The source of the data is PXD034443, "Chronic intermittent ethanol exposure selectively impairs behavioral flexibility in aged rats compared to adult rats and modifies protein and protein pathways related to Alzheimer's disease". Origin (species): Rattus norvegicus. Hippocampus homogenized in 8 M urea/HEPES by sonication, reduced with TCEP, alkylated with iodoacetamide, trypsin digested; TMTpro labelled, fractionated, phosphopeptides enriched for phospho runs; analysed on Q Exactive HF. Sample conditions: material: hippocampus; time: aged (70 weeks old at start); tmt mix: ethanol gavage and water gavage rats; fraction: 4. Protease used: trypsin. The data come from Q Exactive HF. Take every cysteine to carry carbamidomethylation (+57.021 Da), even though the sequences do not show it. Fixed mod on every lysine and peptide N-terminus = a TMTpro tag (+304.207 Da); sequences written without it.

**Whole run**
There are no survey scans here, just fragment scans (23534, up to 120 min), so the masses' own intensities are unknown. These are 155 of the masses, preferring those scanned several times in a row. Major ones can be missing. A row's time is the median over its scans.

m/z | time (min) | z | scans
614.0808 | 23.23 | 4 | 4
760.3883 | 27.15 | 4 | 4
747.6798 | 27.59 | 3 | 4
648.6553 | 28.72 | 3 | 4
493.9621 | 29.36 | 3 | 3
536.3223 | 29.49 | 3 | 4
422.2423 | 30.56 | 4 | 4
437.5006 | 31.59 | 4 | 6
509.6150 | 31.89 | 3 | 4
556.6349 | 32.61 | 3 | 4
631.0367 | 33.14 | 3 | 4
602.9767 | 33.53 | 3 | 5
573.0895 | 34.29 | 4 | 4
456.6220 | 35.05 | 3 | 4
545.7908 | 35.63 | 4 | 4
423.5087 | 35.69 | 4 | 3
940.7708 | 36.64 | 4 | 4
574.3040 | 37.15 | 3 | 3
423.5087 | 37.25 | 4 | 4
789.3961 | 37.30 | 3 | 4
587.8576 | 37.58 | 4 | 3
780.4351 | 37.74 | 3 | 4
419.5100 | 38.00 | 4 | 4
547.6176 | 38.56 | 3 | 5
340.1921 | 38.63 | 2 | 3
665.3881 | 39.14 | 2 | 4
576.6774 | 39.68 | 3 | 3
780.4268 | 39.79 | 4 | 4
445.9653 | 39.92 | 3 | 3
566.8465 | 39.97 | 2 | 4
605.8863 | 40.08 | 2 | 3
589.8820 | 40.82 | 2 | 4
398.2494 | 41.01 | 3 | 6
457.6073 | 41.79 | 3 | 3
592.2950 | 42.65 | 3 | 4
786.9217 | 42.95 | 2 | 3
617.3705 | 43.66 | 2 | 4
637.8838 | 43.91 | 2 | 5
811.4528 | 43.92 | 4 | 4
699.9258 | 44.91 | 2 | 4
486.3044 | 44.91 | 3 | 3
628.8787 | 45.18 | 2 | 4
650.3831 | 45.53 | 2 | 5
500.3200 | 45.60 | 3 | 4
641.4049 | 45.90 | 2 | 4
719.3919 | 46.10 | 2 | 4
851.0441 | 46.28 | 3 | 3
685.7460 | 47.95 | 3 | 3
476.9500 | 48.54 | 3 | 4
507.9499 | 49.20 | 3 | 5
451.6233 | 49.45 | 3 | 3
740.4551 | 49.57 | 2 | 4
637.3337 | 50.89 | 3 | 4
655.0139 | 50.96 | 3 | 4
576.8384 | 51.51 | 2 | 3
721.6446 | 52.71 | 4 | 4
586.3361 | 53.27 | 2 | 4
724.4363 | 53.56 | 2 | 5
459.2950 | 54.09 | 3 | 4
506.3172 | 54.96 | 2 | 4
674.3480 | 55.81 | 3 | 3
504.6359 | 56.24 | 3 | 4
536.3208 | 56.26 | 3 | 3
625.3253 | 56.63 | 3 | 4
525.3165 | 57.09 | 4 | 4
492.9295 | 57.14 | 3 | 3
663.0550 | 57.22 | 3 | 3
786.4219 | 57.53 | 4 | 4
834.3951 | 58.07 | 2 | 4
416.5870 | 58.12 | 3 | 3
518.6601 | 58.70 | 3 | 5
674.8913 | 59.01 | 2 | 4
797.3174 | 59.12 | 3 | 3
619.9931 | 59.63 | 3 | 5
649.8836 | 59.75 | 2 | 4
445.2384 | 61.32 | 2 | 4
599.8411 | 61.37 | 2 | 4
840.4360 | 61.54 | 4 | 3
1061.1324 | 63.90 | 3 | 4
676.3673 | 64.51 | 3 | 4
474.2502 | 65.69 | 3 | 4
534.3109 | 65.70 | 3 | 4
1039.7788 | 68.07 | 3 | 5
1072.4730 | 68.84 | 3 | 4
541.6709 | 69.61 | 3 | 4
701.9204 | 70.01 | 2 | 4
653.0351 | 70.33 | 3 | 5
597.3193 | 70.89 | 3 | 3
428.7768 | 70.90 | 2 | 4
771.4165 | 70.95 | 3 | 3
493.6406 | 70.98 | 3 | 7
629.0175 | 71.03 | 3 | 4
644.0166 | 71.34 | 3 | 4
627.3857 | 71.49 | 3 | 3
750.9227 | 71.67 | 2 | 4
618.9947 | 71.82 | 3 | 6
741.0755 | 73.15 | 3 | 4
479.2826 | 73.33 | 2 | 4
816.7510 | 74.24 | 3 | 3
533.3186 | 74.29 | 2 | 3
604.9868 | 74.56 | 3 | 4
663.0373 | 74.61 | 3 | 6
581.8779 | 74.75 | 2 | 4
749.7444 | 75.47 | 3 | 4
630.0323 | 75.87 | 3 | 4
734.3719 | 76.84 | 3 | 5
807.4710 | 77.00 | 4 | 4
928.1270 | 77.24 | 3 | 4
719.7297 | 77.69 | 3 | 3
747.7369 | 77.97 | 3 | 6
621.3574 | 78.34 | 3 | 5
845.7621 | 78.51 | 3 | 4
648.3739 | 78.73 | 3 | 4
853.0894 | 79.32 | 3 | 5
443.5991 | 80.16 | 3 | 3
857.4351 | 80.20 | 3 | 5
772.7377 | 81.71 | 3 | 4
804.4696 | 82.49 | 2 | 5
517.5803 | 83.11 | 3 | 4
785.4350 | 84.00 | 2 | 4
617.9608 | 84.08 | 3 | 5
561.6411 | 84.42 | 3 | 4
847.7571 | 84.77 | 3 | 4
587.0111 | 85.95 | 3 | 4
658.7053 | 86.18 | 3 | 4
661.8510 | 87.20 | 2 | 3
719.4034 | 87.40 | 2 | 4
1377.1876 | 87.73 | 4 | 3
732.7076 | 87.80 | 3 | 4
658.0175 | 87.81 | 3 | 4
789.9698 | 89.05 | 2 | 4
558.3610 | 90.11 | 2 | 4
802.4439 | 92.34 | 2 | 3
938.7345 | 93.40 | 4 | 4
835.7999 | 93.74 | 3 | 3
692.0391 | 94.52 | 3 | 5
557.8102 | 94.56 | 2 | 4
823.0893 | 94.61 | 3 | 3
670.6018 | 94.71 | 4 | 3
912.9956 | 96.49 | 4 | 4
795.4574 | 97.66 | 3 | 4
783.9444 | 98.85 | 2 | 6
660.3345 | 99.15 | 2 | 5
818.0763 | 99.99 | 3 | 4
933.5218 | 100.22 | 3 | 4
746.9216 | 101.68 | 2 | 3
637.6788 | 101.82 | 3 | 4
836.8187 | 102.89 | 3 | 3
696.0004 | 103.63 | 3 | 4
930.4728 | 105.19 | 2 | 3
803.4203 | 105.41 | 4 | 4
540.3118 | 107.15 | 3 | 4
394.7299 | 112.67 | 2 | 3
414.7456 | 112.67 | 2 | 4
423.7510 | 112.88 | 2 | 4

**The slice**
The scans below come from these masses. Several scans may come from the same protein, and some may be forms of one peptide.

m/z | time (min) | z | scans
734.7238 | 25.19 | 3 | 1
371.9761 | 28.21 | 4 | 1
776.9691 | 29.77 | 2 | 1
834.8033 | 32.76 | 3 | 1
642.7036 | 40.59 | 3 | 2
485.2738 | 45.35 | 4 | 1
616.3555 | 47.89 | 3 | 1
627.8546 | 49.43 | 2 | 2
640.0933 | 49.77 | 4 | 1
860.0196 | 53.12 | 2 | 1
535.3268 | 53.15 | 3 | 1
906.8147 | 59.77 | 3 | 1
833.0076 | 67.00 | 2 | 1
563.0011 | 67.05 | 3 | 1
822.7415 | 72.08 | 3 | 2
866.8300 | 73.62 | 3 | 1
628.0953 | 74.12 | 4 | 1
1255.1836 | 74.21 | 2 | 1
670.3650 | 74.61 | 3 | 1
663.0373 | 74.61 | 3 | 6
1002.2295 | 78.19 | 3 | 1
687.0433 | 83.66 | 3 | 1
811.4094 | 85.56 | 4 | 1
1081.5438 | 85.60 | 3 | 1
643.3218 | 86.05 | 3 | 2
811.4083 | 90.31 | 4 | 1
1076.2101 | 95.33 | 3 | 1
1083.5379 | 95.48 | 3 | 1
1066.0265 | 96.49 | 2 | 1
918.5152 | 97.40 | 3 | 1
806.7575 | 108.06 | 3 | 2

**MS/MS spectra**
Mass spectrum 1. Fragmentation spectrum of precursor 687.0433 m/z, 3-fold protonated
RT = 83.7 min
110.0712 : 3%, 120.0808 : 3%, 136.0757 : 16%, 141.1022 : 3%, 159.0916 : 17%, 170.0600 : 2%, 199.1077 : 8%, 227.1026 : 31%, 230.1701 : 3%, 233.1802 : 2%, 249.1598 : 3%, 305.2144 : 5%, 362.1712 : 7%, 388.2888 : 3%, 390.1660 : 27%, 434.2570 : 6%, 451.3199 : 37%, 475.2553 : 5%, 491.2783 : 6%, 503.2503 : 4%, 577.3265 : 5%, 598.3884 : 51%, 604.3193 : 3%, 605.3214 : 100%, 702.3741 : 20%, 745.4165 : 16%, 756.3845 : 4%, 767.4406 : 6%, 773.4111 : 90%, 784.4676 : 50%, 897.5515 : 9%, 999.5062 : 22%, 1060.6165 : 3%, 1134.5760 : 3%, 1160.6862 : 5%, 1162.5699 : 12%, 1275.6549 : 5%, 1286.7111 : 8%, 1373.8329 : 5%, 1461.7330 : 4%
Peak annotations: y1+ at 451.3199, y2+ at 598.3884, y3+ at 784.4676, y4+ at 897.5515, y5+ at 1060.6165, y7+ at 1286.7111, b1+ at 434.2570, b2+ at 491.2783, b3+ at 605.3214, b4+ at 702.3741, b5+ at 773.4111, b7+ at 999.5062, b8+ at 1162.5699, b9+ at 1275.6549, b10+ at 1461.7330, y3-NH3+ at 767.4406, b5-NH3+ at 756.3845, a3+ at 577.3265, a5+ at 745.4165, a8+ at 1134.5760, int(PE-CO) at 199.1077, int(PE) at 227.1026, int(PEY) at 390.1660, int(PEYI) at 503.2503, immonium F at 120.0808, immonium Y at 136.0757, immonium W at 159.0916, intact tag at 305.2144
Hits:
#1 EGNPAPEYIWFK | 99%
From: Junctional adhesion molecule B (Jam2, Q3MHC0)

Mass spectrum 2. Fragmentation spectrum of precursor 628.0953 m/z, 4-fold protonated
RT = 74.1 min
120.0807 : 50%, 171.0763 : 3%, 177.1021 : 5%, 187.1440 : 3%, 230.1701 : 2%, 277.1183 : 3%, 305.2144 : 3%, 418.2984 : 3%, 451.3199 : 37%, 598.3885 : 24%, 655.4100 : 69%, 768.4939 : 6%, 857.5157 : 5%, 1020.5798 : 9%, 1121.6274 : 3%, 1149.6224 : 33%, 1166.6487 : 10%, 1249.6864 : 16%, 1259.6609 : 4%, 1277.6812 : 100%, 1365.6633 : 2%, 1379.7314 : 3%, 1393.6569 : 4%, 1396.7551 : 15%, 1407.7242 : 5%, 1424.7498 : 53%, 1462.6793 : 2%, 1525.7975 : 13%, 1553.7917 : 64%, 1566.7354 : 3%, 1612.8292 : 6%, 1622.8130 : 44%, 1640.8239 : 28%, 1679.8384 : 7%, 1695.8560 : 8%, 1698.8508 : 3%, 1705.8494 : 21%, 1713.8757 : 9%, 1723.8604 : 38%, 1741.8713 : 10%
Peak annotations: y1+ at 451.3199, y2+ at 598.3885, y3+ at 655.4100, y4+ at 768.4939, b1+ at 418.2984, b5+ at 857.5157, b6+ at 1020.5798, b7+ at 1149.6224, b8+ at 1277.6812, b9+ at 1424.7498, b10+ at 1553.7917, b11+ at 1640.8239, b12+ at 1741.8713, b8-H2O+ at 1259.6609, b9-NH3+ at 1407.7242, b11-H2O+ at 1622.8130, b12-H2O+ at 1723.8604, a7+ at 1121.6274, a8+ at 1249.6864, a9+ at 1396.7551, a10+ at 1525.7975, a11+ at 1612.8292, a12+ at 1713.8757, int(FE) at 277.1183, immonium F at 120.0807, intact tag at 305.2144
Hits:
#1 IRPGEYEQFESTIGFK | 99%
From: Band 4.1-like protein 1 (Epb41l1, Q9WTP0)

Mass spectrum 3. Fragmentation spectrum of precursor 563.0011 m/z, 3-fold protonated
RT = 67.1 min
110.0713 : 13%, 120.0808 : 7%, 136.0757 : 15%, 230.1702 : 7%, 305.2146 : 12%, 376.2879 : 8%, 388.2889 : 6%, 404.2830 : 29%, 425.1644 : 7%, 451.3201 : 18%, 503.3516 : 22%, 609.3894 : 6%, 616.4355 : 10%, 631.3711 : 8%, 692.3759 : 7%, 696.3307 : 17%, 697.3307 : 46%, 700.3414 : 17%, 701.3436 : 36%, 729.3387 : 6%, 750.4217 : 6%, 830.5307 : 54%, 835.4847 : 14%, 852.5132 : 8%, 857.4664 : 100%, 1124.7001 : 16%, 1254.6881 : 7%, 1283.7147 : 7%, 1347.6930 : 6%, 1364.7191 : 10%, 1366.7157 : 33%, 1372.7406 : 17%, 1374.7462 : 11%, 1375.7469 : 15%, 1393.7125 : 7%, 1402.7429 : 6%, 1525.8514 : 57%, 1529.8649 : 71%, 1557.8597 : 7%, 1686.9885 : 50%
Peak annotations: y1+ at 451.3201, y3+ at 609.3894, y5+ at 857.4664, y9+ at 1283.7147, b1+ at 404.2830, b2+ at 503.3516, b3+ at 616.4355, b5+ at 830.5307, a1+ at 376.2879, prec+ at 1686.9885, intact tag at 305.2146
Hits:
#1 VVIVDPETGK with a sodium ion in place of a proton (+21.982 Da) (unlocalised) | 90%
From: Plectin (Plec, P30427)

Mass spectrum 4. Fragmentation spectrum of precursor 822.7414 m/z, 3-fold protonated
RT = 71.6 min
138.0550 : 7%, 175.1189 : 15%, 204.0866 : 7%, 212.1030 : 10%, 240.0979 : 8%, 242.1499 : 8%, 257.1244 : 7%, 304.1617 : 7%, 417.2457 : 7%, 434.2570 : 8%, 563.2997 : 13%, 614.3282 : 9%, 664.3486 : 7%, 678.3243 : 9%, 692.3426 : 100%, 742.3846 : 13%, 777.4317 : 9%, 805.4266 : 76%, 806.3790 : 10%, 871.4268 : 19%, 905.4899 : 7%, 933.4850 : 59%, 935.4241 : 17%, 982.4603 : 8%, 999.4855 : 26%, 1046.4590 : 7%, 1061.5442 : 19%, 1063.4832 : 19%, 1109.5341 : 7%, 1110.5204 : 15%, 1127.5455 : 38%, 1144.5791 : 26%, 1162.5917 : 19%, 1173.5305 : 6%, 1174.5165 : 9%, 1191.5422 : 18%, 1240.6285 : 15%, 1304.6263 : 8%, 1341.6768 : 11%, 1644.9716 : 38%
Peak annotations: y1+ at 175.1189, y2+ at 304.1617, y3+ at 417.2457, y5+ at 678.3243, y6+ at 806.3790, y7+ at 935.4241, y8+ at 1063.4832, y9+ at 1191.5422, y10+ at 1304.6263, b1+ at 434.2570, b2+ at 563.2997, b3+ at 692.3426, b4+ at 805.4266, b5+ at 933.4850, b6+ at 1061.5442, b7+ at 1162.5917, y5-CH4SO+ at 614.3282, y6-CH4SO+ at 742.3846, y7-CH4SO+ at 871.4268, y8-CH4SO+ at 999.4855, y8-NH3+ at 1046.4590, y9-CH4SO+ at 1127.5455, y9-H2O+ at 1173.5305, y9-NH3+ at 1174.5165, y10-CH4SO+ at 1240.6285, y11-CH4SO+ at 1341.6768, b7-H2O+ at 1144.5791, a3+ at 664.3486, a4+ at 777.4317, a5+ at 905.4899, int(LQ) at 242.1499, int(QQ) at 257.1244
Hits:
#1 EEELQQTLQQEQNM(ox)LER | 99%
From: Plectin (Plec, P30427)

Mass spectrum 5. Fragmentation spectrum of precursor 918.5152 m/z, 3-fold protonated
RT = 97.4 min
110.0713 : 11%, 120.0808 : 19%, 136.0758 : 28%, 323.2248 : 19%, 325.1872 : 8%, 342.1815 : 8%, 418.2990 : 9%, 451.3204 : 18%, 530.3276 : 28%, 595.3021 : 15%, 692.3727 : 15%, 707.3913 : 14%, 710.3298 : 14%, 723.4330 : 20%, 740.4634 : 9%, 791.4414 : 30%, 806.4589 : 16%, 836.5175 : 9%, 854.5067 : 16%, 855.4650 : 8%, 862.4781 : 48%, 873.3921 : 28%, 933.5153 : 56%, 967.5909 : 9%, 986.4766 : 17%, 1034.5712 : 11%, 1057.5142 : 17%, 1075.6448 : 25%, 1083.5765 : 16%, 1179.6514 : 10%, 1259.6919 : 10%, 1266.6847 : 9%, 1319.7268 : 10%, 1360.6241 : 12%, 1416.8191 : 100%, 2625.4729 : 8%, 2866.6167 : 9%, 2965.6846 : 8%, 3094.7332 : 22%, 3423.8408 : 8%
Peak annotations: y1+ at 451.3204, y4+ at 723.4330, y5+ at 836.5175, y8+ at 1075.6448, y11+ at 1416.8191, b1+ at 418.2990, b3+ at 692.3727, b4+ at 791.4414, b5+ at 862.4781, b6+ at 933.5153, b8+ at 1179.6514, b9+ at 1266.6847, int(PPF) at 342.1815, immonium F at 120.0808
Hits:
#1 INCVAAVFSAPPFPAAIGSQK | 99%
From: Pleckstrin and Sec7 domain containing 3 (Psd3, A0A8I5Y8H6)

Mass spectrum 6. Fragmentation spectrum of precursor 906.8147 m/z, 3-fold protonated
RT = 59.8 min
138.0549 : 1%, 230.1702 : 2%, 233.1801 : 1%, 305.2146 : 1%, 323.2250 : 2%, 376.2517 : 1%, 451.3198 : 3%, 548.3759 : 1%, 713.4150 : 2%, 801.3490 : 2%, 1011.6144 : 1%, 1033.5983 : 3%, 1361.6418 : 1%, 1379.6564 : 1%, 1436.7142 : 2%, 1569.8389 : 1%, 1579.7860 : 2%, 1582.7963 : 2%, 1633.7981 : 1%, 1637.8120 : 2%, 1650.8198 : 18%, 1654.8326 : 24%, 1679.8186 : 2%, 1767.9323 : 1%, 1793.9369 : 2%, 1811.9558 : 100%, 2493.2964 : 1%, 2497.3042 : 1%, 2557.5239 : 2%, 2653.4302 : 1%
Peak annotations: y1+ at 451.3198, y3+ at 713.4150, b10-H2O+ at 1582.7963, intact tag at 305.2146
Hits:
#1 KM(ox)GAPESGM(ox)AEYLFDK | 60%
From: Ferritin heavy chain (Fth1, P19132), if the peptide is right

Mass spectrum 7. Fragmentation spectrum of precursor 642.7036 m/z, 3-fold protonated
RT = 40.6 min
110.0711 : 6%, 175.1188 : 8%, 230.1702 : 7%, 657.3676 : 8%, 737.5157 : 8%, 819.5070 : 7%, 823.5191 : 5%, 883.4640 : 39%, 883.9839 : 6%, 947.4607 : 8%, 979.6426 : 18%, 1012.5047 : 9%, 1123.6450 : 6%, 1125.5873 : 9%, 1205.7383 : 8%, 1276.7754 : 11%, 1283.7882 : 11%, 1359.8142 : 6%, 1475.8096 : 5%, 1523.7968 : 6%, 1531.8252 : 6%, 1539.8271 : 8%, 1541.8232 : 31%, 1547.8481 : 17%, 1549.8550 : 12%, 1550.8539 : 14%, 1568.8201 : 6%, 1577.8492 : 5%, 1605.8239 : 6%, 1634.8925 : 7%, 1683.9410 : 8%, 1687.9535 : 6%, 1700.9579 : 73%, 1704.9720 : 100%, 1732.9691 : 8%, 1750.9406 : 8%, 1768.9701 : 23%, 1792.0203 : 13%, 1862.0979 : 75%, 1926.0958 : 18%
Peak annotations: y1+ at 175.1188, y8+ at 947.4607, b1+ at 737.5157, b3+ at 979.6426, b5+ at 1205.7383, b6+ at 1276.7754, y6-CH4SO+ at 657.3676, y8-CH4SO+ at 883.4640, y9-CH4SO+ at 1012.5047, y10-CH4SO+ at 1125.5873, b7-CH4SO+ at 1359.8142, prec+ at 1926.0958
Hits:
#1 KIEPEAM(ox)LQSR | 90%
From: Band 4.1-like protein 1 (Epb41l1, Q9WTP0)

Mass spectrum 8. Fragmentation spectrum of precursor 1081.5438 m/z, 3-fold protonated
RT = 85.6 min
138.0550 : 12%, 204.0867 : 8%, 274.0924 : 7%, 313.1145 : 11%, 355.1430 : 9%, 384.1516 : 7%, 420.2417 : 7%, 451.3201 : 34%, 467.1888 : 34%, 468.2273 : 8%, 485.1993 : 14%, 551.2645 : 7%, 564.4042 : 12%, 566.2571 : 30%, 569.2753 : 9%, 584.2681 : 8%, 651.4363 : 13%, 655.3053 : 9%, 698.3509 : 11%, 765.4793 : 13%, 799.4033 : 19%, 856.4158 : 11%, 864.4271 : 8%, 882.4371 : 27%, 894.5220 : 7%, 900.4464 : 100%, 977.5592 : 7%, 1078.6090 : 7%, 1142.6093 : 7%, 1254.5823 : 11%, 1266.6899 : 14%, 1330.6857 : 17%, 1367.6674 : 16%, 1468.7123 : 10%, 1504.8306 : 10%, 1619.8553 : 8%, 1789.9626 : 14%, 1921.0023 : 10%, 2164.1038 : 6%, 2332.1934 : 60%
Peak annotations: y1+ at 451.3201, y2+ at 564.4042, y3+ at 651.4363, y4+ at 765.4793, y5+ at 894.5220, y7+ at 1142.6093, y9+ at 1330.6857, b1+ at 420.2417, b3+ at 698.3509, b4+ at 799.4033, b5+ at 900.4464, b8+ at 1254.5823, b9+ at 1367.6674, b10+ at 1468.7123, y6-CH4SO+ at 977.5592, y7-CH4SO+ at 1078.6090, y9-CH4SO+ at 1266.6899, b5-H2O+ at 882.4371, int(PPC) at 355.1430, int(PPCI) at 468.2273, int(PPCIT) at 569.2753
Hits:
#1 DFMTTPPCITTETISTTM(ox)ENSLK | 99%
From: Band 4.1-like protein 1 (Epb41l1, Q9WTP0)

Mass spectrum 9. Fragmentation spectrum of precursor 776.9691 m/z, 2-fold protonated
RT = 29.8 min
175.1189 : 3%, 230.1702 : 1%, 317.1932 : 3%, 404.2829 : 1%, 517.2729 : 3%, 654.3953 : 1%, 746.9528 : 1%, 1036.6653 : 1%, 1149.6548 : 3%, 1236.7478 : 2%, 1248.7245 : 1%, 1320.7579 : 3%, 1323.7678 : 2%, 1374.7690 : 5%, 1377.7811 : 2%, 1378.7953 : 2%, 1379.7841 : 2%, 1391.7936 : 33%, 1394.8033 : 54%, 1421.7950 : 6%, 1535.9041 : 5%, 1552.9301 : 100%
Peak annotations: y1+ at 175.1189, y3+ at 317.1932, y5+ at 517.2729, y8+ at 1149.6548, b1+ at 404.2829, b4+ at 1036.6653, b6+ at 1236.7478, b7++ at 654.3953, prec+ at 1552.9301
Hits:
#1 VKAEAEAAR | 90%
From: Plectin (Plec, P30427)

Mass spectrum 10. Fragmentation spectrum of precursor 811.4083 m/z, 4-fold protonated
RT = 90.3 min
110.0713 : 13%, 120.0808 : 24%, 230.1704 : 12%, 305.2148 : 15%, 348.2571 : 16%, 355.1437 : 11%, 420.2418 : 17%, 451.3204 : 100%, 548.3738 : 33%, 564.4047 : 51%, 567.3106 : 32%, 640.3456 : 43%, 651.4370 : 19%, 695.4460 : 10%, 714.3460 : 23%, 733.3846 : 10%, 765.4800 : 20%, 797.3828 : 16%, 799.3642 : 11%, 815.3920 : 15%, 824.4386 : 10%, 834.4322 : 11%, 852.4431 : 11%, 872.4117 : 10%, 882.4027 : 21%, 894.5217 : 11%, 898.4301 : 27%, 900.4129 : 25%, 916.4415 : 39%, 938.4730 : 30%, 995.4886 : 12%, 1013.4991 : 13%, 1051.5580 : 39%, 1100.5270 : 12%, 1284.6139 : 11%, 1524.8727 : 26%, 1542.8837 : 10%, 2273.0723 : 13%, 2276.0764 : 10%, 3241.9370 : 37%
The same neutral mass as scan 8, at another charge, but 5 min later. A modification may sit on another residue here, which would move the fragments between the two sites. The peaks in common include that scan's b1+, y1+, y2+, y3+, y4+ and y5+.
Peak annotations: y1+ at 451.3204, y2+ at 564.4047, y3+ at 651.4370, y4+ at 765.4800, y5+ at 894.5217, b1+ at 420.2418, b2+ at 567.3106, b3+ at 714.3460, b4+ at 815.3920, b5+ at 916.4415, b6+ at 1013.4991, b4-H2O+ at 797.3828, b5-CH4SO+ at 852.4431, b5-H2O+ at 898.4301, b6-H2O+ at 995.4886, int(PPC) at 355.1437, immonium F at 120.0808, intact tag at 305.2148
Hits:
#1 DFM(ox)TTPPCITTETISTTMENSLK | 99%
From: Band 4.1-like protein 1 (Epb41l1, Q9WTP0)

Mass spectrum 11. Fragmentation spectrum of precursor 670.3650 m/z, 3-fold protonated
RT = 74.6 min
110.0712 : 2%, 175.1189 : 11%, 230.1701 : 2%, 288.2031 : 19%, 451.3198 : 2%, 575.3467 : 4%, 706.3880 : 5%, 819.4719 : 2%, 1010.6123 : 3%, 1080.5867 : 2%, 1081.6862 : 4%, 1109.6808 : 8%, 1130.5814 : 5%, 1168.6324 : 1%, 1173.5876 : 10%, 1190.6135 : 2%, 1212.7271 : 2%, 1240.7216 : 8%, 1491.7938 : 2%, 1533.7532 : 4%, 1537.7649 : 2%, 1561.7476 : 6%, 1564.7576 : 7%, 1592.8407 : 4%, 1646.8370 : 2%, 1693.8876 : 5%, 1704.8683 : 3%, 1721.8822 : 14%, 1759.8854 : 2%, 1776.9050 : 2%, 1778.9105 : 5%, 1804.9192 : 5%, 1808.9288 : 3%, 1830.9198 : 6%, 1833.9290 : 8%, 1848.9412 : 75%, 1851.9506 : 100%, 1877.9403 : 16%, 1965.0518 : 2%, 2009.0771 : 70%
Peak annotations: none made
Hits: not identified

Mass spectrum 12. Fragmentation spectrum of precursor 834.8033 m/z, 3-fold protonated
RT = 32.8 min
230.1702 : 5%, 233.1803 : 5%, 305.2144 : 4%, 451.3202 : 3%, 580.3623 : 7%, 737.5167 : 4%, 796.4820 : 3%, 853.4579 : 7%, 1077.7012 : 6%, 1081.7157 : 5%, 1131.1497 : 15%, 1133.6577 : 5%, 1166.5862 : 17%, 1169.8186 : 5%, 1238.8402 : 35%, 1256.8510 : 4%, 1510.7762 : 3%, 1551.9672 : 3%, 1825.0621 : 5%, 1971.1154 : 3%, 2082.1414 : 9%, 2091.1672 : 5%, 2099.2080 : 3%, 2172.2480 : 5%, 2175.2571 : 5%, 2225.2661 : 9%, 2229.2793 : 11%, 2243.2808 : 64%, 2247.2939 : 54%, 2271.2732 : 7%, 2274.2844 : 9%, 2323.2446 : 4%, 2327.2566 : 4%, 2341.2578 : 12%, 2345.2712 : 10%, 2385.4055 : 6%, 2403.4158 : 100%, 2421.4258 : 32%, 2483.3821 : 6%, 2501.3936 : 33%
Peak annotations: y1+ at 451.3202, y2+ at 580.3623, y5+ at 853.4579, y8+ at 1166.5862, b1+ at 737.5167, b2+ at 1169.8186, b3-H3PO4+ at 1238.8402, b6-H3PO4+ at 1551.9672, b9-H3PO4+ at 1825.0621, intact tag at 305.2144
Hits:
#1 KKS(ph)PSEGTDEK | 98%
From: Pleckstrin and Sec7 domain containing 3 (Psd3, A0A8I5Y8H6)

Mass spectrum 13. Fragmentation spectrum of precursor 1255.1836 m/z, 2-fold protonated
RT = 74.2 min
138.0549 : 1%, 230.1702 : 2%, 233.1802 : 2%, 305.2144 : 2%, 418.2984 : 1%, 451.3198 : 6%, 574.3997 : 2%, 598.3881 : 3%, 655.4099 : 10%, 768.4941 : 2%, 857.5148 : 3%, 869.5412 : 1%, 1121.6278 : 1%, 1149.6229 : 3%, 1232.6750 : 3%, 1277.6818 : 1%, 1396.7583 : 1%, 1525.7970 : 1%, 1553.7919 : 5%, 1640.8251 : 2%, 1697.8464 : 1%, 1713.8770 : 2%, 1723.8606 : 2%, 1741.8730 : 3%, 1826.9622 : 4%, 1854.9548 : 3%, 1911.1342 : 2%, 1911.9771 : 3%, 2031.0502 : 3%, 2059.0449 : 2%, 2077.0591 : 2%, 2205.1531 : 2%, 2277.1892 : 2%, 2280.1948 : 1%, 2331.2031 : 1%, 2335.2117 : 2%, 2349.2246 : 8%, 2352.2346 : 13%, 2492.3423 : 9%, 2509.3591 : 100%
Same neutral mass as scan 2, at another charge and at about the same time. The peaks in common include that scan's b8+, b10+, b11+, b12+, y1+, y2+, y3+ and y4+.
Peak annotations: y1+ at 451.3198, y2+ at 598.3881, y3+ at 655.4099, y4+ at 768.4941, y5+ at 869.5412, y8+ at 1232.6750, b1+ at 418.2984, b2+ at 574.3997, b5+ at 857.5148, b7+ at 1149.6229, b8+ at 1277.6818, b10+ at 1553.7919, b11+ at 1640.8251, b12+ at 1741.8730, b13+ at 1854.9548, b14+ at 1911.9771, b15+ at 2059.0449, b12-H2O+ at 1723.8606, a7+ at 1121.6278, a10+ at 1525.7970, a12+ at 1713.8770, a13+ at 1826.9622, a15+ at 2031.0502, prec+ at 2509.3591, intact tag at 305.2144
Hits:
#1 IRPGEYEQFESTIGFK | 99%
From: Band 4.1-like protein 1 (Epb41l1, Q9WTP0)

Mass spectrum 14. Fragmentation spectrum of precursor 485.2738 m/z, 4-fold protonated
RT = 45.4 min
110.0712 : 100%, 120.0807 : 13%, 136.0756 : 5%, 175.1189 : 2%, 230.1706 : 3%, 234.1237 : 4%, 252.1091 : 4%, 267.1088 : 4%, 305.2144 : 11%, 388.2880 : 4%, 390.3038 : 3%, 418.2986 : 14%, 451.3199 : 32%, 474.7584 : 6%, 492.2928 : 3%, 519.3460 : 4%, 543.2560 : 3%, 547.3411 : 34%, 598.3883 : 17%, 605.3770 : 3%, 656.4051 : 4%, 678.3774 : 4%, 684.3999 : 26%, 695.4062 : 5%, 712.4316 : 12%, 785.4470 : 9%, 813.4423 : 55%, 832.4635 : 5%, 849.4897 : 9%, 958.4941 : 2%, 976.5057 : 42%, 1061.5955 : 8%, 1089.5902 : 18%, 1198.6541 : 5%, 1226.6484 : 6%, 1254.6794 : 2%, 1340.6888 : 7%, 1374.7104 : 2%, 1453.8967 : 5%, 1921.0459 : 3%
Peak annotations: y1+ at 451.3199, y2+ at 598.3883, y3+ at 712.4316, y4+ at 849.4897, y7+ at 1254.6794, b1+ at 418.2986, b2+ at 547.3411, b3+ at 684.3999, b4+ at 813.4423, b5+ at 976.5057, b6+ at 1089.5902, b7+ at 1226.6484, b8+ at 1340.6888, y3-NH3+ at 695.4062, y4-NH3+ at 832.4635, y8-NH3+ at 1374.7104, b5-H2O+ at 958.4941, a1+ at 390.3038, a2+ at 519.3460, a3+ at 656.4051, a4+ at 785.4470, a6+ at 1061.5955, a7+ at 1198.6541, int(HN) at 252.1091, int(EH) at 267.1088, int(HEYI) at 543.2560, immonium H at 110.0712, immonium F at 120.0807, immonium Y at 136.0756, intact tag at 305.2144
Hits:
#1 LEHEYIHNFK | 99%
From: Microtubule-associated protein RP/EB family member 2 (Mapre2, Q3B8Q0) (or a close relative)

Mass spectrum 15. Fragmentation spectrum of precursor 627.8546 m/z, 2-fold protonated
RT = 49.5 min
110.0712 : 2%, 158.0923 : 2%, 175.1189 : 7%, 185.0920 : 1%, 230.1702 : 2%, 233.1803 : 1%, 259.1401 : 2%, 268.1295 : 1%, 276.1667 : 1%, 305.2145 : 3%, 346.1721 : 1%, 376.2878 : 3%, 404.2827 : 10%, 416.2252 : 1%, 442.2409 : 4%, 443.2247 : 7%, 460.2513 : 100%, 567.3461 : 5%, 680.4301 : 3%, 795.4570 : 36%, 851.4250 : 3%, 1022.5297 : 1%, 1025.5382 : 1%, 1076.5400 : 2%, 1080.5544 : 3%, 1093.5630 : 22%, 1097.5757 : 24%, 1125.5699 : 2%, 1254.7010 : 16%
Peak annotations: y1+ at 175.1189, y2+ at 276.1667, y4+ at 460.2513, y7+ at 851.4250, b1+ at 404.2827, b2+ at 567.3461, b3+ at 680.4301, b4+ at 795.4570, y1-NH3+ at 158.0923, y2-NH3+ at 259.1401, y3-NH3+ at 346.1721, y4-H2O+ at 442.2409, y4-NH3+ at 443.2247, a1+ at 376.2878, prec+ at 1254.7010, int(PS) at 185.0920, intact tag at 305.2145
Hits:
#1 VYLDPSTR | 99%
From: Plectin (Plec, P30427)

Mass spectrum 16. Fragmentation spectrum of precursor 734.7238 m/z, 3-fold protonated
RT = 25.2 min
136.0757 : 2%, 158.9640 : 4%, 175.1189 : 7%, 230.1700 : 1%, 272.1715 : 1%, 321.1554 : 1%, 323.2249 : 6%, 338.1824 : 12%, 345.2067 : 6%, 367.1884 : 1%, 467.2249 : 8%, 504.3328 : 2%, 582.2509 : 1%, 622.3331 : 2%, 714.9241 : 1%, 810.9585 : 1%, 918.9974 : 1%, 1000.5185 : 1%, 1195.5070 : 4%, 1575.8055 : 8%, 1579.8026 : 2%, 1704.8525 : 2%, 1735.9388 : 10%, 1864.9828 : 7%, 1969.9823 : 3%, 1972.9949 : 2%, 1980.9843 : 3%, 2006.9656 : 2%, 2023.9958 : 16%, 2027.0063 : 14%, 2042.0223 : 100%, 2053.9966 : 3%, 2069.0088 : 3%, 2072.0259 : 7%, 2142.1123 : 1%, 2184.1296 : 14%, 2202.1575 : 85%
Peak annotations: y1+ at 175.1189, y2+ at 338.1824, y3+ at 467.2249, y4+ at 582.2509, y9+ at 1195.5070, b3++ at 504.3328, b8++ at 810.9585, b9+ at 1735.9388, b10+ at 1864.9828, y2-NH3+ at 321.1554, prec+ at 2202.1575, immonium Y at 136.0757
Hits:
#1 KNRPMQQEDEYR | 90%
From: Autophagy related 2B (Atg2b, F1MAF8)

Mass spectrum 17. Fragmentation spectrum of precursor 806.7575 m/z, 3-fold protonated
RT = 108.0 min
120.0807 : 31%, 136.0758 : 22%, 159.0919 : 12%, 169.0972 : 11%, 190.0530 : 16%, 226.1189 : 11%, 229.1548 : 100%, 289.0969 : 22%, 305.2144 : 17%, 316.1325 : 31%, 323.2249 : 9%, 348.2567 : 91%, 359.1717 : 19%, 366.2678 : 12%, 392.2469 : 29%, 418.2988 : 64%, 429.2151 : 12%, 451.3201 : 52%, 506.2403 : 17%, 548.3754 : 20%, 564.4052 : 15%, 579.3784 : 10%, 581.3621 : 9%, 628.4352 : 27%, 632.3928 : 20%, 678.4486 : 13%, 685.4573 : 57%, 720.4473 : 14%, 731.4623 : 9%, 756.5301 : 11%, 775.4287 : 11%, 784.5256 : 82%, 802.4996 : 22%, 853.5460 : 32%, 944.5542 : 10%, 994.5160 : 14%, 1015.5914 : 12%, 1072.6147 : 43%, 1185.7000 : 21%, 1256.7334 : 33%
Peak annotations: none made
Hits: unidentified

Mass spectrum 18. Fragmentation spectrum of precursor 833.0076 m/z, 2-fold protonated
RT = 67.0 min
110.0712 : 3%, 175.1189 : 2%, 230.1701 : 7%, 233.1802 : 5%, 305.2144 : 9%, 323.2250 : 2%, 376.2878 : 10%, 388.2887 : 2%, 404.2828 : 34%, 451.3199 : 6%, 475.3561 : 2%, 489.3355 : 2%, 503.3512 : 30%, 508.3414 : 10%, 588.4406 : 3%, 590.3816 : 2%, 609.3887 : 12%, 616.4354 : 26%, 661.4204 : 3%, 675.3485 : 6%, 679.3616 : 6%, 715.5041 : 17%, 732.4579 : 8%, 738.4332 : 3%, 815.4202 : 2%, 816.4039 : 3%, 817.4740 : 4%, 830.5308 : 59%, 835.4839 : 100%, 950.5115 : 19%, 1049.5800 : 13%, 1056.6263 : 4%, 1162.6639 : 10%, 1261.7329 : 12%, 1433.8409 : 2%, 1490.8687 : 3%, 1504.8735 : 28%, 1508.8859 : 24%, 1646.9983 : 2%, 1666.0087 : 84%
Against scan 3, the neutral mass is about 21.98 Da lighter. Recurring here: scan 3's b1+, b2+, b3+, b5+, y1+ and y3+. Shifted by that mass: that scan's y5+ to 835.4839, y9+ to 1261.7329.
Peak annotations: y1+ at 451.3199, y2+ at 508.3414, y3+ at 609.3887, y4+ at 738.4332, y5+ at 835.4839, y6+ at 950.5115, y7+ at 1049.5800, y8+ at 1162.6639, y9+ at 1261.7329, b1+ at 404.2828, b2+ at 503.3512, b3+ at 616.4354, b4+ at 715.5041, b5+ at 830.5308, b7+ at 1056.6263, y5-H2O+ at 817.4740, a1+ at 376.2878, a2+ at 475.3561, a3+ at 588.4406, intact tag at 305.2144
Hits:
#1 VVIVDPETGK | 99%
From: Plectin (Plec, P30427)

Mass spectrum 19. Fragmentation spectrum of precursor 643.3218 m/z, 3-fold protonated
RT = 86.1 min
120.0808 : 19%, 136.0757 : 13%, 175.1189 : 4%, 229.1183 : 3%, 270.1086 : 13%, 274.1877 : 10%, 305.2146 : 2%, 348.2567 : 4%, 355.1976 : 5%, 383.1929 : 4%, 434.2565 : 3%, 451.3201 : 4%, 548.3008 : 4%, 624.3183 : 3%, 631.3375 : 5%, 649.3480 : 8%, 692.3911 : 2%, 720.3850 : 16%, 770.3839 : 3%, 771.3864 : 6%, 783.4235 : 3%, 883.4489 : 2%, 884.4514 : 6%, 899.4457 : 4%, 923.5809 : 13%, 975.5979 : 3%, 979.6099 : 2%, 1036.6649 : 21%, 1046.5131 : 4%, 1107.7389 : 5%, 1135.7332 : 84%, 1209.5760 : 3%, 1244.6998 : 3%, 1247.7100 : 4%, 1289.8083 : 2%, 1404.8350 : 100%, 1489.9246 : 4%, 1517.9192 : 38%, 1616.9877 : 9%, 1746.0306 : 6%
Peak annotations: y1+ at 175.1189, y2+ at 274.1877, y6+ at 770.3839, b1+ at 434.2565, b2+ at 548.3008, b3+ at 649.3480, b4+ at 720.3850, b5+ at 883.4489, b3-H2O+ at 631.3375, a4+ at 692.3911, immonium F at 120.0808, immonium Y at 136.0757, intact tag at 305.2146
Hits:
#1 ENTAYFQFFSDVR | 99%
From: Plectin (Plec, P30427)

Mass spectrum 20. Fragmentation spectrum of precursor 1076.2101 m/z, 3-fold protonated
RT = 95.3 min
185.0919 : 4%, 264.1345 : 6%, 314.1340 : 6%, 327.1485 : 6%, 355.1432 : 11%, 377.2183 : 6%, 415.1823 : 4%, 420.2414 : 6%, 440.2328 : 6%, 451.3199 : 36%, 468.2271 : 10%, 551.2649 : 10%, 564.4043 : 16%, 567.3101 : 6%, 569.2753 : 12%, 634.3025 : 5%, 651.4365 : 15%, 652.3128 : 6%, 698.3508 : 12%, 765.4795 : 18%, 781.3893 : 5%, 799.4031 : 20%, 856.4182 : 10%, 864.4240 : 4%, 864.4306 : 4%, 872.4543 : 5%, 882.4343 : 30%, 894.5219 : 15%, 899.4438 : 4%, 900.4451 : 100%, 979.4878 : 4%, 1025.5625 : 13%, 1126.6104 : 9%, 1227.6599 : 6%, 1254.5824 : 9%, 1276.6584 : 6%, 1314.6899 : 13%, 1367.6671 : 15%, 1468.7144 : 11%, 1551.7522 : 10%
Relative to scan 10, the neutral mass is about 16.00 Da lighter. Recurring here: that scan's b1+, b2+, y1+, y2+, y3+, y4+ and y5+. Moved by the same mass: that scan's b3+ to 698.3508, b4+ to 799.4031, b5+ to 900.4451.
Peak annotations: y1+ at 451.3199, y2+ at 564.4043, y3+ at 651.4365, y4+ at 765.4795, y5+ at 894.5219, y6+ at 1025.5625, y7+ at 1126.6104, y8+ at 1227.6599, y9+ at 1314.6899, b1+ at 420.2414, b2+ at 567.3101, b3+ at 698.3508, b4+ at 799.4031, b5+ at 900.4451, b8+ at 1254.5824, b9+ at 1367.6671, b10+ at 1468.7144, b4-H2O+ at 781.3893, b5-H2O+ at 882.4343, b6-H2O+ at 979.4878, b11-H2O+ at 1551.7522, a5+ at 872.4543, int(PPC) at 355.1432, int(PPCI) at 468.2271, int(PPCIT) at 569.2753
Hits:
#1 DFMTTPPCITTETISTTMENSLK | 99%
From: Band 4.1-like protein 1 (Epb41l1, Q9WTP0)

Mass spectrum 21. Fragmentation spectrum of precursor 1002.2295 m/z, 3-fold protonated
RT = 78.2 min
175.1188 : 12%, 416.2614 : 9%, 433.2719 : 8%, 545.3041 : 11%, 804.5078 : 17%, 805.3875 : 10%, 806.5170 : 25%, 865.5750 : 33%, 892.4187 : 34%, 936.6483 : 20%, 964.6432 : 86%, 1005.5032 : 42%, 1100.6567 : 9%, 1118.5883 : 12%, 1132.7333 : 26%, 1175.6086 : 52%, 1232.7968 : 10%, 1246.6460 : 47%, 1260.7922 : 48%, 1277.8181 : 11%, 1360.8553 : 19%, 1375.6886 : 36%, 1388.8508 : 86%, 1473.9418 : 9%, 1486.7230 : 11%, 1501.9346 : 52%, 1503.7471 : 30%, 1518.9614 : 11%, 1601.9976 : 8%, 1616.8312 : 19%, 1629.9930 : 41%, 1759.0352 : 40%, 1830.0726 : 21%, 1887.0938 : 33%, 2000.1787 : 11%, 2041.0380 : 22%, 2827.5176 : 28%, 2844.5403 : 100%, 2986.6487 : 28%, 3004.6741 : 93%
Peak annotations: y1+ at 175.1188, y3+ at 416.2614, y4+ at 545.3041, y6+ at 805.3875, y7+ at 892.4187, y8+ at 1005.5032, y9+ at 1118.5883, y10+ at 1175.6086, y11+ at 1246.6460, y12+ at 1375.6886, y13+ at 1503.7471, y14+ at 1616.8312, y18+ at 2041.0380, b1+ at 433.2719, b2+ at 865.5750, b3+ at 964.6432, b5+ at 1132.7333, b6+ at 1260.7922, b7+ at 1388.8508, b8+ at 1501.9346, b9+ at 1629.9930, b10+ at 1759.0352, b11+ at 1830.0726, b12+ at 1887.0938, b13+ at 2000.1787, b15++ at 1100.6567, y13-NH3+ at 1486.7230, a3+ at 936.6483, a6+ at 1232.7968, a7+ at 1360.8553, a8+ at 1473.9418, a9+ at 1601.9976, prec+ at 3004.6741
Hits:
#1 QKVPAQQLQEAGILSMEELQR | 99%
From: Plectin (Plec, P30427)

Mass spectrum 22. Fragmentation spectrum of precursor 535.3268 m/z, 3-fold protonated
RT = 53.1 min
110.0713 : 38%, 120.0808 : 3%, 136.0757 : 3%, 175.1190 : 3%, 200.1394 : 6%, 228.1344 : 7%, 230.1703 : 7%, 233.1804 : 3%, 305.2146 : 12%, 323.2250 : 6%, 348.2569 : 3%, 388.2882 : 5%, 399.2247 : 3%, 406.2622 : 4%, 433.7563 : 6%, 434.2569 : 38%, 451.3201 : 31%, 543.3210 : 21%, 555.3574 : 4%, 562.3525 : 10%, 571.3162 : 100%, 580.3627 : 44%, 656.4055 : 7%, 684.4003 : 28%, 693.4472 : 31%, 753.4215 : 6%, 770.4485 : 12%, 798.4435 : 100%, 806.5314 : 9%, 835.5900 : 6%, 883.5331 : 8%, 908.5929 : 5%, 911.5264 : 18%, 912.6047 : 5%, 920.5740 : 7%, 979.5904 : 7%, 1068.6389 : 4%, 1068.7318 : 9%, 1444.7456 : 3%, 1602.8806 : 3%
Peak annotations: y1+ at 451.3201, y2+ at 580.3627, y3+ at 693.4472, y4+ at 806.5314, y5+ at 920.5740, b1+ at 434.2569, b2+ at 571.3162, b3+ at 684.4003, b4+ at 798.4435, b5+ at 911.5264, y2-H2O+ at 562.3525, a1+ at 406.2622, a2+ at 543.3210, a3+ at 656.4055, a4+ at 770.4485, a5+ at 883.5331, int(LN-CO) at 200.1394, int(LN) at 228.1344, immonium H at 110.0713, intact tag at 305.2146
Hits:
#1 EHLNLLEK | 99%
From: Band 4.1-like protein 1 (Epb41l1, Q9WTP0)

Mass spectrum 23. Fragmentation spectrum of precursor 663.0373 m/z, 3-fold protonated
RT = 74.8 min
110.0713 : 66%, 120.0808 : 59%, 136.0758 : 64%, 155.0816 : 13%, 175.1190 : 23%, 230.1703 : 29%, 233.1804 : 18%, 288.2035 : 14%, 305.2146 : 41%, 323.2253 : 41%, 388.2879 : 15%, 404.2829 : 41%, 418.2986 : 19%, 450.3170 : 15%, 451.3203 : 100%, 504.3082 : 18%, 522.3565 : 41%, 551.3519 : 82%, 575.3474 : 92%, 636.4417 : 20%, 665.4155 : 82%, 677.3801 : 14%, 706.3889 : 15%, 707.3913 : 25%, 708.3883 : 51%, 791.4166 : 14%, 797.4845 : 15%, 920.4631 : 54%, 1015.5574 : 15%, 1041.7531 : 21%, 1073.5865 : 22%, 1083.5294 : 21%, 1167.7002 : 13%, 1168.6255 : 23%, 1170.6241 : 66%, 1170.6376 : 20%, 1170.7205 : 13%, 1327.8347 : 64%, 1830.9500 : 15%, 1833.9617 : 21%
Peak annotations: y1+ at 175.1190, y2+ at 288.2035, y11+ at 1168.6255, b3+ at 504.3082, b4+ at 575.3474, b5+ at 706.3889, intact tag at 305.2146
Hits:
#1 GAAAMIPGPQTVATEIR | 90%
From: Band 4.1-like protein 1 (Epb41l1, Q9WTP0)

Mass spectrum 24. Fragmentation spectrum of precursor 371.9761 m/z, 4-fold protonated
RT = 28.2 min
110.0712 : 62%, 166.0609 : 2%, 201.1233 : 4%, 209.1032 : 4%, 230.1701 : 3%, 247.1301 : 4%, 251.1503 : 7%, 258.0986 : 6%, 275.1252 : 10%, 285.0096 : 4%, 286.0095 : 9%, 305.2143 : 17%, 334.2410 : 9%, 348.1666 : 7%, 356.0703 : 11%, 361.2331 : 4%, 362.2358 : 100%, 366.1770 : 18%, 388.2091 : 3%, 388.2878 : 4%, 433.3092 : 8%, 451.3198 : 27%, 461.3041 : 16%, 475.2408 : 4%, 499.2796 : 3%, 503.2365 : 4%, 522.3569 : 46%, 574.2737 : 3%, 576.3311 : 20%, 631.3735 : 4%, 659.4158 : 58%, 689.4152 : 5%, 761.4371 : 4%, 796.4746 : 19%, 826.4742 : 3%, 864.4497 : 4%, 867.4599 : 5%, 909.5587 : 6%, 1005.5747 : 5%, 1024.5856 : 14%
Peak annotations: y1+ at 451.3198, y2+ at 522.3569, y3+ at 659.4158, y4+ at 796.4746, y5+ at 909.5587, y6+ at 1024.5856, b1+ at 362.2358, b2+ at 461.3041, b3+ at 576.3311, b4+ at 689.4152, b5+ at 826.4742, a1+ at 334.2410, a2+ at 433.3092, int(HA) at 209.1032, int(HH-CO) at 247.1301, int(LH) at 251.1503, int(HH) at 275.1252, int(DLH) at 366.1770, int(LHH) at 388.2091, int(DLHH) at 503.2365, immonium H at 110.0712, intact tag at 305.2143
Hits:
#1 GVDLHHAK | 99%
From: Band 4.1-like protein 1 (Epb41l1, Q9WTP0)

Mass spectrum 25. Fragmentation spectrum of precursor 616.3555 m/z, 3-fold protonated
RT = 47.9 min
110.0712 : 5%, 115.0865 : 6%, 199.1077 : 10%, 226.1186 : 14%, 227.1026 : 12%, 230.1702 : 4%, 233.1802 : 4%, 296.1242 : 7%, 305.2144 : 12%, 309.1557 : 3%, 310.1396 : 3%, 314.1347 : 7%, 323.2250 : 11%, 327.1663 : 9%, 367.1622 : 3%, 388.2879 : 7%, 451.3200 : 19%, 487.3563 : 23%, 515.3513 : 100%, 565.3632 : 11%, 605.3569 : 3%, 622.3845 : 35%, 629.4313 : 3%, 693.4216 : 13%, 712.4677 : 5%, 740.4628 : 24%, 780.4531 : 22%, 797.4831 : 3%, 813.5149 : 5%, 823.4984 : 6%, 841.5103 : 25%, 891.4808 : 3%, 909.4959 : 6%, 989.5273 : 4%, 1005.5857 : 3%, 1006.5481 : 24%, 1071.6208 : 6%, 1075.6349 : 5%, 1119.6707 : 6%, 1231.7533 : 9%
Peak annotations: y1+ at 451.3200, y2+ at 565.3632, y3+ at 622.3845, y4+ at 693.4216, y5+ at 780.4531, y6+ at 909.4959, y7+ at 1006.5481, b2+ at 515.3513, b4+ at 740.4628, b5+ at 841.5103, y3-NH3+ at 605.3569, y6-H2O+ at 891.4808, y7-NH3+ at 989.5273, b5-H2O+ at 823.4984, a2+ at 487.3563, a4+ at 712.4677, a5+ at 813.5149, int(TP) at 199.1077, int(PQ) at 226.1186, int(PE) at 227.1026, int(PES-H2O) at 296.1242, int(PQT-H2O) at 309.1557, int(PES) at 314.1347, int(PQT) at 327.1663, intact tag at 305.2144
Hits:
#1 PIPQTPESAGNK | 99%
From: Nuclear pore complex protein Nup98-Nup96 (Nup98, P49793)

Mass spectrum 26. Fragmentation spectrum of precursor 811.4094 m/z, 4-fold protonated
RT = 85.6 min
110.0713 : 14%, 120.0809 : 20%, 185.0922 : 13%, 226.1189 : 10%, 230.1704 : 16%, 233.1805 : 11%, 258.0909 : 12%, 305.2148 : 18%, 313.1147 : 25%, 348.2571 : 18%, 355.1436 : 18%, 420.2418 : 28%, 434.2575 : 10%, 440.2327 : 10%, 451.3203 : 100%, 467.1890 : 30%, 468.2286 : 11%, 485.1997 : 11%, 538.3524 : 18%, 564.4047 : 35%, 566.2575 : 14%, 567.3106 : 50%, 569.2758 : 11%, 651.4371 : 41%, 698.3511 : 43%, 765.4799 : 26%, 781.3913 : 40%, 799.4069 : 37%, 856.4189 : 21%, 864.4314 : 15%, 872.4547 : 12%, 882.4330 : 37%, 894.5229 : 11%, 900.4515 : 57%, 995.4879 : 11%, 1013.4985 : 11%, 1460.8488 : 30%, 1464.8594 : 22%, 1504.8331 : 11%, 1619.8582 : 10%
The same neutral mass as scan 8, in a different charge state and at about the same time. Recurring here: scan 8's b3+, b4+, b5+, y1+, y2+, y3+, y4+ and y5+.
Peak annotations: y1+ at 451.3203, y2+ at 564.4047, y3+ at 651.4371, y4+ at 765.4799, y5+ at 894.5229, b1+ at 420.2418, b2+ at 567.3106, b3+ at 698.3511, b4+ at 799.4069, b5+ at 900.4515, b4-H2O+ at 781.3913, b5-H2O+ at 882.4330, a5+ at 872.4547, int(PC) at 258.0909, int(PPC) at 355.1436, int(PPCI) at 468.2286, int(PPCIT) at 569.2758, immonium F at 120.0809, intact tag at 305.2148
Hits:
#1 DFMTTPPCITTETISTTM(ox)ENSLK | 90%
From: Band 4.1-like protein 1 (Epb41l1, Q9WTP0)

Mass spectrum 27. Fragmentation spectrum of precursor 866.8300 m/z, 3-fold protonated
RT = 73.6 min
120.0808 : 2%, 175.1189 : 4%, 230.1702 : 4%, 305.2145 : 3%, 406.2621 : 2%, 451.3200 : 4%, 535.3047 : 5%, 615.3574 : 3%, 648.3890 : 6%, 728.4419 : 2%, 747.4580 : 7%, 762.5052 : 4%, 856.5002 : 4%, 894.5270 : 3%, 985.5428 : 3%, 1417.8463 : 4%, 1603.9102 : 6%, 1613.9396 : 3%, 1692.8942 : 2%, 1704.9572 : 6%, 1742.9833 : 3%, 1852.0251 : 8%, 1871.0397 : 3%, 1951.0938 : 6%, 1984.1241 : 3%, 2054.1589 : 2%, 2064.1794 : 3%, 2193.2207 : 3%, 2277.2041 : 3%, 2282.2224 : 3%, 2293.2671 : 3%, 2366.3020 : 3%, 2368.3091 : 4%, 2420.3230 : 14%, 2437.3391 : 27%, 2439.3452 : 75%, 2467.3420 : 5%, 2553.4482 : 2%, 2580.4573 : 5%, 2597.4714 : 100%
Peak annotations: y1+ at 175.1189, y6+ at 615.3574, y7+ at 728.4419, y8+ at 856.5002, y9+ at 985.5428, y10+ at 1417.8463, y12+ at 1603.9102, y13+ at 1704.9572, y14+ at 1852.0251, y15+ at 1951.0938, y16+ at 2064.1794, y17+ at 2193.2207, b1+ at 406.2621, b2+ at 535.3047, b3+ at 648.3890, b4+ at 747.4580, b5+ at 894.5270, b9+ at 1613.9396, b10+ at 1742.9833, b11+ at 1871.0397, b12+ at 1984.1241, immonium F at 120.0808, intact tag at 305.2145
Hits:
#1 TEIVFTGEKEQLAQAVAR | 99%
From: Vigilin (Hdlbp, Q9Z1A6)

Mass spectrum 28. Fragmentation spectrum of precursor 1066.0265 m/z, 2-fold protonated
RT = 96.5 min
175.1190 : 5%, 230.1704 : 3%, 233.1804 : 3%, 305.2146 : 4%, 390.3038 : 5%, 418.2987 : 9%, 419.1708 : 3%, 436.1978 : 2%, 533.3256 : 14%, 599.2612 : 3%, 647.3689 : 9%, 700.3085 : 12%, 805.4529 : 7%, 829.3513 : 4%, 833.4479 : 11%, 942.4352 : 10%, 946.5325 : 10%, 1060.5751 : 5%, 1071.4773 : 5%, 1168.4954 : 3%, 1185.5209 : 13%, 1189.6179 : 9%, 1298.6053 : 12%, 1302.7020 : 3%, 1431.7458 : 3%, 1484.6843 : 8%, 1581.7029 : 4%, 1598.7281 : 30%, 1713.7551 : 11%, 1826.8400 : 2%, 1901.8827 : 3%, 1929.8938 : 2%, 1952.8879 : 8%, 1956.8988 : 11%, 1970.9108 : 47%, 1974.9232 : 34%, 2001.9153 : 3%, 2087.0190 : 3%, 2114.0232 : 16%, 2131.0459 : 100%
Peak annotations: y1+ at 175.1190, y3+ at 436.1978, y4+ at 599.2612, y5+ at 700.3085, y6+ at 829.3513, y7+ at 942.4352, y8+ at 1071.4773, y9+ at 1185.5209, y10+ at 1298.6053, y11+ at 1484.6843, y12+ at 1598.7281, y13+ at 1713.7551, b1+ at 418.2987, b2+ at 533.3256, b3+ at 647.3689, b4+ at 833.4479, b5+ at 946.5325, b6+ at 1060.5751, b7+ at 1189.6179, b8+ at 1302.7020, b9+ at 1431.7458, y3-NH3+ at 419.1708, y9-NH3+ at 1168.4954, y12-NH3+ at 1581.7029, a1+ at 390.3038, a4+ at 805.4529, prec+ at 2131.0459, intact tag at 305.2146
Hits:
#1 LDNWLNELETYCTR | 99%
From: Ras-related protein Rab-18 (Rab18, Q5EB77)

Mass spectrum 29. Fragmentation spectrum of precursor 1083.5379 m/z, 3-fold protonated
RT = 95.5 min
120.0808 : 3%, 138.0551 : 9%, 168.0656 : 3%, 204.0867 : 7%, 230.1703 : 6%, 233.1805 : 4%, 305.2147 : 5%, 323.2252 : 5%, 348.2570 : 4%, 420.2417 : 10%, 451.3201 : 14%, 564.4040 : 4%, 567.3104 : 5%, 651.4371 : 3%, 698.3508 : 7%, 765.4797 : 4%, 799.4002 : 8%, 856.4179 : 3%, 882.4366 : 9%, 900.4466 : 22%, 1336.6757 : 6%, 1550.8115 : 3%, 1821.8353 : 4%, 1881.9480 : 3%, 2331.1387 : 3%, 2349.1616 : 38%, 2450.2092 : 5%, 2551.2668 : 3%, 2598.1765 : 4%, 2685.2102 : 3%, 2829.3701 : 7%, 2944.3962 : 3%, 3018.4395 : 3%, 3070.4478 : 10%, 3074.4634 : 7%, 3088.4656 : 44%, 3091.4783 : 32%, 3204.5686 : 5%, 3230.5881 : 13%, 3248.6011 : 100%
Against scan 20, this peptide measures about 21.98 Da heavier. The peaks in common include scan 20's b2+, b3+, b4+, b5+, y1+, y2+, y3+ and y4+. Moved by the same mass: scan 20's y9+ to 1336.6757.
Peak annotations: y1+ at 451.3201, y2+ at 564.4040, y3+ at 651.4371, y4+ at 765.4797, y9+ at 1336.6757, y11+ at 1550.8115, y14+ at 1881.9480, y18+ at 2349.1616, y19+ at 2450.2092, y20+ at 2551.2668, y22+ at 2829.3701, b1+ at 420.2417, b2+ at 567.3104, b3+ at 698.3508, b4+ at 799.4002, b5+ at 900.4466, b20+ at 2598.1765, b21+ at 2685.2102, y18-H2O+ at 2331.1387, b5-H2O+ at 882.4366, prec+ at 3248.6011, immonium F at 120.0808, intact tag at 305.2147
Hits:
#1 DFMTTPPCITTETISTTMENSLK and a sodium ion in place of a proton (+21.982 Da), position not fixed by the fragments | 90%
From: Band 4.1-like protein 1 (Epb41l1, Q9WTP0)

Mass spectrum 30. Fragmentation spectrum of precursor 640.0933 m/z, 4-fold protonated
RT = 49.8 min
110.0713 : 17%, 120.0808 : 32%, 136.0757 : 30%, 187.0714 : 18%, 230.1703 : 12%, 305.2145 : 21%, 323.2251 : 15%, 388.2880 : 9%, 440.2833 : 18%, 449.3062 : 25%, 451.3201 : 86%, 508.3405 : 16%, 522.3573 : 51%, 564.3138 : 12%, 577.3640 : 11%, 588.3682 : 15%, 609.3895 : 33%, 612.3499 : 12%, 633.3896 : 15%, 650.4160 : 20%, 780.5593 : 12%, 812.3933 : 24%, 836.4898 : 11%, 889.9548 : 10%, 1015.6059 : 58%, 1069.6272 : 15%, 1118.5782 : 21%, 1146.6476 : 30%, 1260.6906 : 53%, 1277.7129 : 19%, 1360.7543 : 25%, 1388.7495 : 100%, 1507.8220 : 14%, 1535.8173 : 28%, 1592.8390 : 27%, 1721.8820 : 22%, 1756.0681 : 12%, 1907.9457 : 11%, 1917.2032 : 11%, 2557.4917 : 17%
Peak annotations: y1+ at 451.3201, y2+ at 522.3573, y3+ at 650.4160, b3+ at 1015.6059, b4+ at 1146.6476, b5+ at 1260.6906, b6+ at 1388.7495, b7+ at 1535.8173, b8+ at 1592.8390, b9+ at 1721.8820, b10++ at 889.9548, b11+ at 1907.9457, y3-NH3+ at 633.3896, a1+ at 440.2833, a6+ at 1360.7543, a7+ at 1507.8220, int(GE) at 187.0714, immonium F at 120.0808, immonium Y at 136.0757, intact tag at 305.2145
Hits:
#1 YKDMNQFGEGEQAK | 99%
From: Vigilin (Hdlbp, Q9Z1A6)

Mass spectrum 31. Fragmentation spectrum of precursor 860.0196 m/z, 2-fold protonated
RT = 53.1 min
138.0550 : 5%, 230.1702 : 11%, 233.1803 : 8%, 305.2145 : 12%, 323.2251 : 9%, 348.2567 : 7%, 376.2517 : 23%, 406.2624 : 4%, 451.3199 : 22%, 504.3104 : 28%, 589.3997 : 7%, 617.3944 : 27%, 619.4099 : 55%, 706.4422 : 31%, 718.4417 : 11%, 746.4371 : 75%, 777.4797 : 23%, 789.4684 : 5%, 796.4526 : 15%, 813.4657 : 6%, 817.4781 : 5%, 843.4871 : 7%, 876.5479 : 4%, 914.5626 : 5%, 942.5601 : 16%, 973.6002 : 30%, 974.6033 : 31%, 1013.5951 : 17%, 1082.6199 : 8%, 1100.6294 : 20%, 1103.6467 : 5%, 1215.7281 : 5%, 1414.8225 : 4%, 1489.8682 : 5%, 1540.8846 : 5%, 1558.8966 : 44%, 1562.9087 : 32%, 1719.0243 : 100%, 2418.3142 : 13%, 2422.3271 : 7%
Peak annotations: y1+ at 451.3199, y3+ at 619.4099, y4+ at 706.4422, y5+ at 777.4797, y6+ at 876.5479, y7+ at 973.6002, y9+ at 1215.7281, b1+ at 376.2517, b2+ at 504.3104, b3+ at 617.3944, b4+ at 746.4371, b5+ at 843.4871, b6+ at 942.5601, b7+ at 1013.5951, b8+ at 1100.6294, b8-H2O+ at 1082.6199, a1+ at 348.2567, a3+ at 589.3997, a4+ at 718.4417, a6+ at 914.5626, prec+ at 1719.0243, intact tag at 305.2145, y7+ iso1 at 974.6033
Hits:
#1 AQLEPVASPAK | 99%
From: Plectin (Plec, P30427)

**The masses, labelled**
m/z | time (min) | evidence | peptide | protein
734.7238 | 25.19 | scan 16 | KNRPMQQEDEYR | Atg2b
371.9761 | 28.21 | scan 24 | GVDLHHAK | Epb41l1
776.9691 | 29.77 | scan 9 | VKAEAEAAR | Plec
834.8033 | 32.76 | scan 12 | KKS(ph)PSEGTDEK | Psd3
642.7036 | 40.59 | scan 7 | KIEPEAM(ox)LQSR | Epb41l1
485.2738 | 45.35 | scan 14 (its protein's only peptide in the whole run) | LEHEYIHNFK | Mapre2 (or a close relative) (rests on one peptide)
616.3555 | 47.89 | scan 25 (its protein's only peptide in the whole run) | PIPQTPESAGNK | Nup98 (rests on one peptide)
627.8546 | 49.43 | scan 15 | VYLDPSTR | Plec
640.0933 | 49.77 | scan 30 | YKDMNQFGEGEQAK | Hdlbp
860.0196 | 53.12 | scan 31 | AQLEPVASPAK | Plec
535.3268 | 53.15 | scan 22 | EHLNLLEK | Epb41l1
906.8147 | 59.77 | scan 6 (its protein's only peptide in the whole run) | KM(ox)GAPESGM(ox)AEYLFDK (uncertain) | Fth1, if the peptide is right (rests on one peptide)
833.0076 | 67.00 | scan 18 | VVIVDPETGK | Plec
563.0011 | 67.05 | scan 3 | VVIVDPETGK, carrying a sodium ion in place of a proton (+21.982 Da) at an undetermined site | Plec
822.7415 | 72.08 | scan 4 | EEELQQTLQQEQNM(ox)LER | Plec
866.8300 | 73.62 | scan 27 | TEIVFTGEKEQLAQAVAR | Hdlbp
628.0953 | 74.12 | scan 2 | IRPGEYEQFESTIGFK | Epb41l1
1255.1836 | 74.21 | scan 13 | IRPGEYEQFESTIGFK | Epb41l1
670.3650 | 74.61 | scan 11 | unassigned | -
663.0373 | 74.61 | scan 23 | GAAAMIPGPQTVATEIR | Epb41l1
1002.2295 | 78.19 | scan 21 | QKVPAQQLQEAGILSMEELQR | Plec
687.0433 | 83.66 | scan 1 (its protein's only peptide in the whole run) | EGNPAPEYIWFK | Jam2 (rests on one peptide)
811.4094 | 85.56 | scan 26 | DFMTTPPCITTETISTTM(ox)ENSLK | Epb41l1
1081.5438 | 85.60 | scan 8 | DFMTTPPCITTETISTTM(ox)ENSLK | Epb41l1
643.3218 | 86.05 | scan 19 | ENTAYFQFFSDVR | Plec
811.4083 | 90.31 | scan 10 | DFM(ox)TTPPCITTETISTTMENSLK | Epb41l1
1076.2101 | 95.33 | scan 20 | DFMTTPPCITTETISTTMENSLK | Epb41l1
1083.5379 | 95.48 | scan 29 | DFMTTPPCITTETISTTMENSLK with a sodium ion in place of a proton (+21.982 Da) (unlocalised) | Epb41l1
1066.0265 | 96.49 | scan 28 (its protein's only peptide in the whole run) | LDNWLNELETYCTR | Rab18 (rests on one peptide)
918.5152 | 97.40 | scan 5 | INCVAAVFSAPPFPAAIGSQK | Psd3
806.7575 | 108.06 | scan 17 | unassigned | -

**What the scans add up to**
- Scans 2, 7, 8, 10, 13, 20, 22, 23, 24, 26 and 29: 6 peptides of Band 4.1-like protein 1 (Epb41l1, Q9WTP0). These scans cover residues 128-135, 284-291, 338-353, 709-719, 737-759 and 763-779 of its 879 residues.
- Scans 3, 4, 9, 15, 18, 19, 21 and 31: 7 peptides of Plectin (Plec, P30427). These scans cover residues 860-872, 1431-1441, 1661-1669, 2202-2218, 2791-2811, 3320-3327 and 4281-4290 of its 4687 residues.
- Scans 5 and 12: 2 peptides of Pleckstrin and Sec7 domain containing 3 (Psd3, A0A8I5Y8H6). These scans cover residues 994-1004 and 1141-1161 of its 1296 residues.
- Scans 27 and 30: 2 peptides of Vigilin (Hdlbp, Q9Z1A6). These scans cover residues 89-102 and 266-283 of its 1268 residues.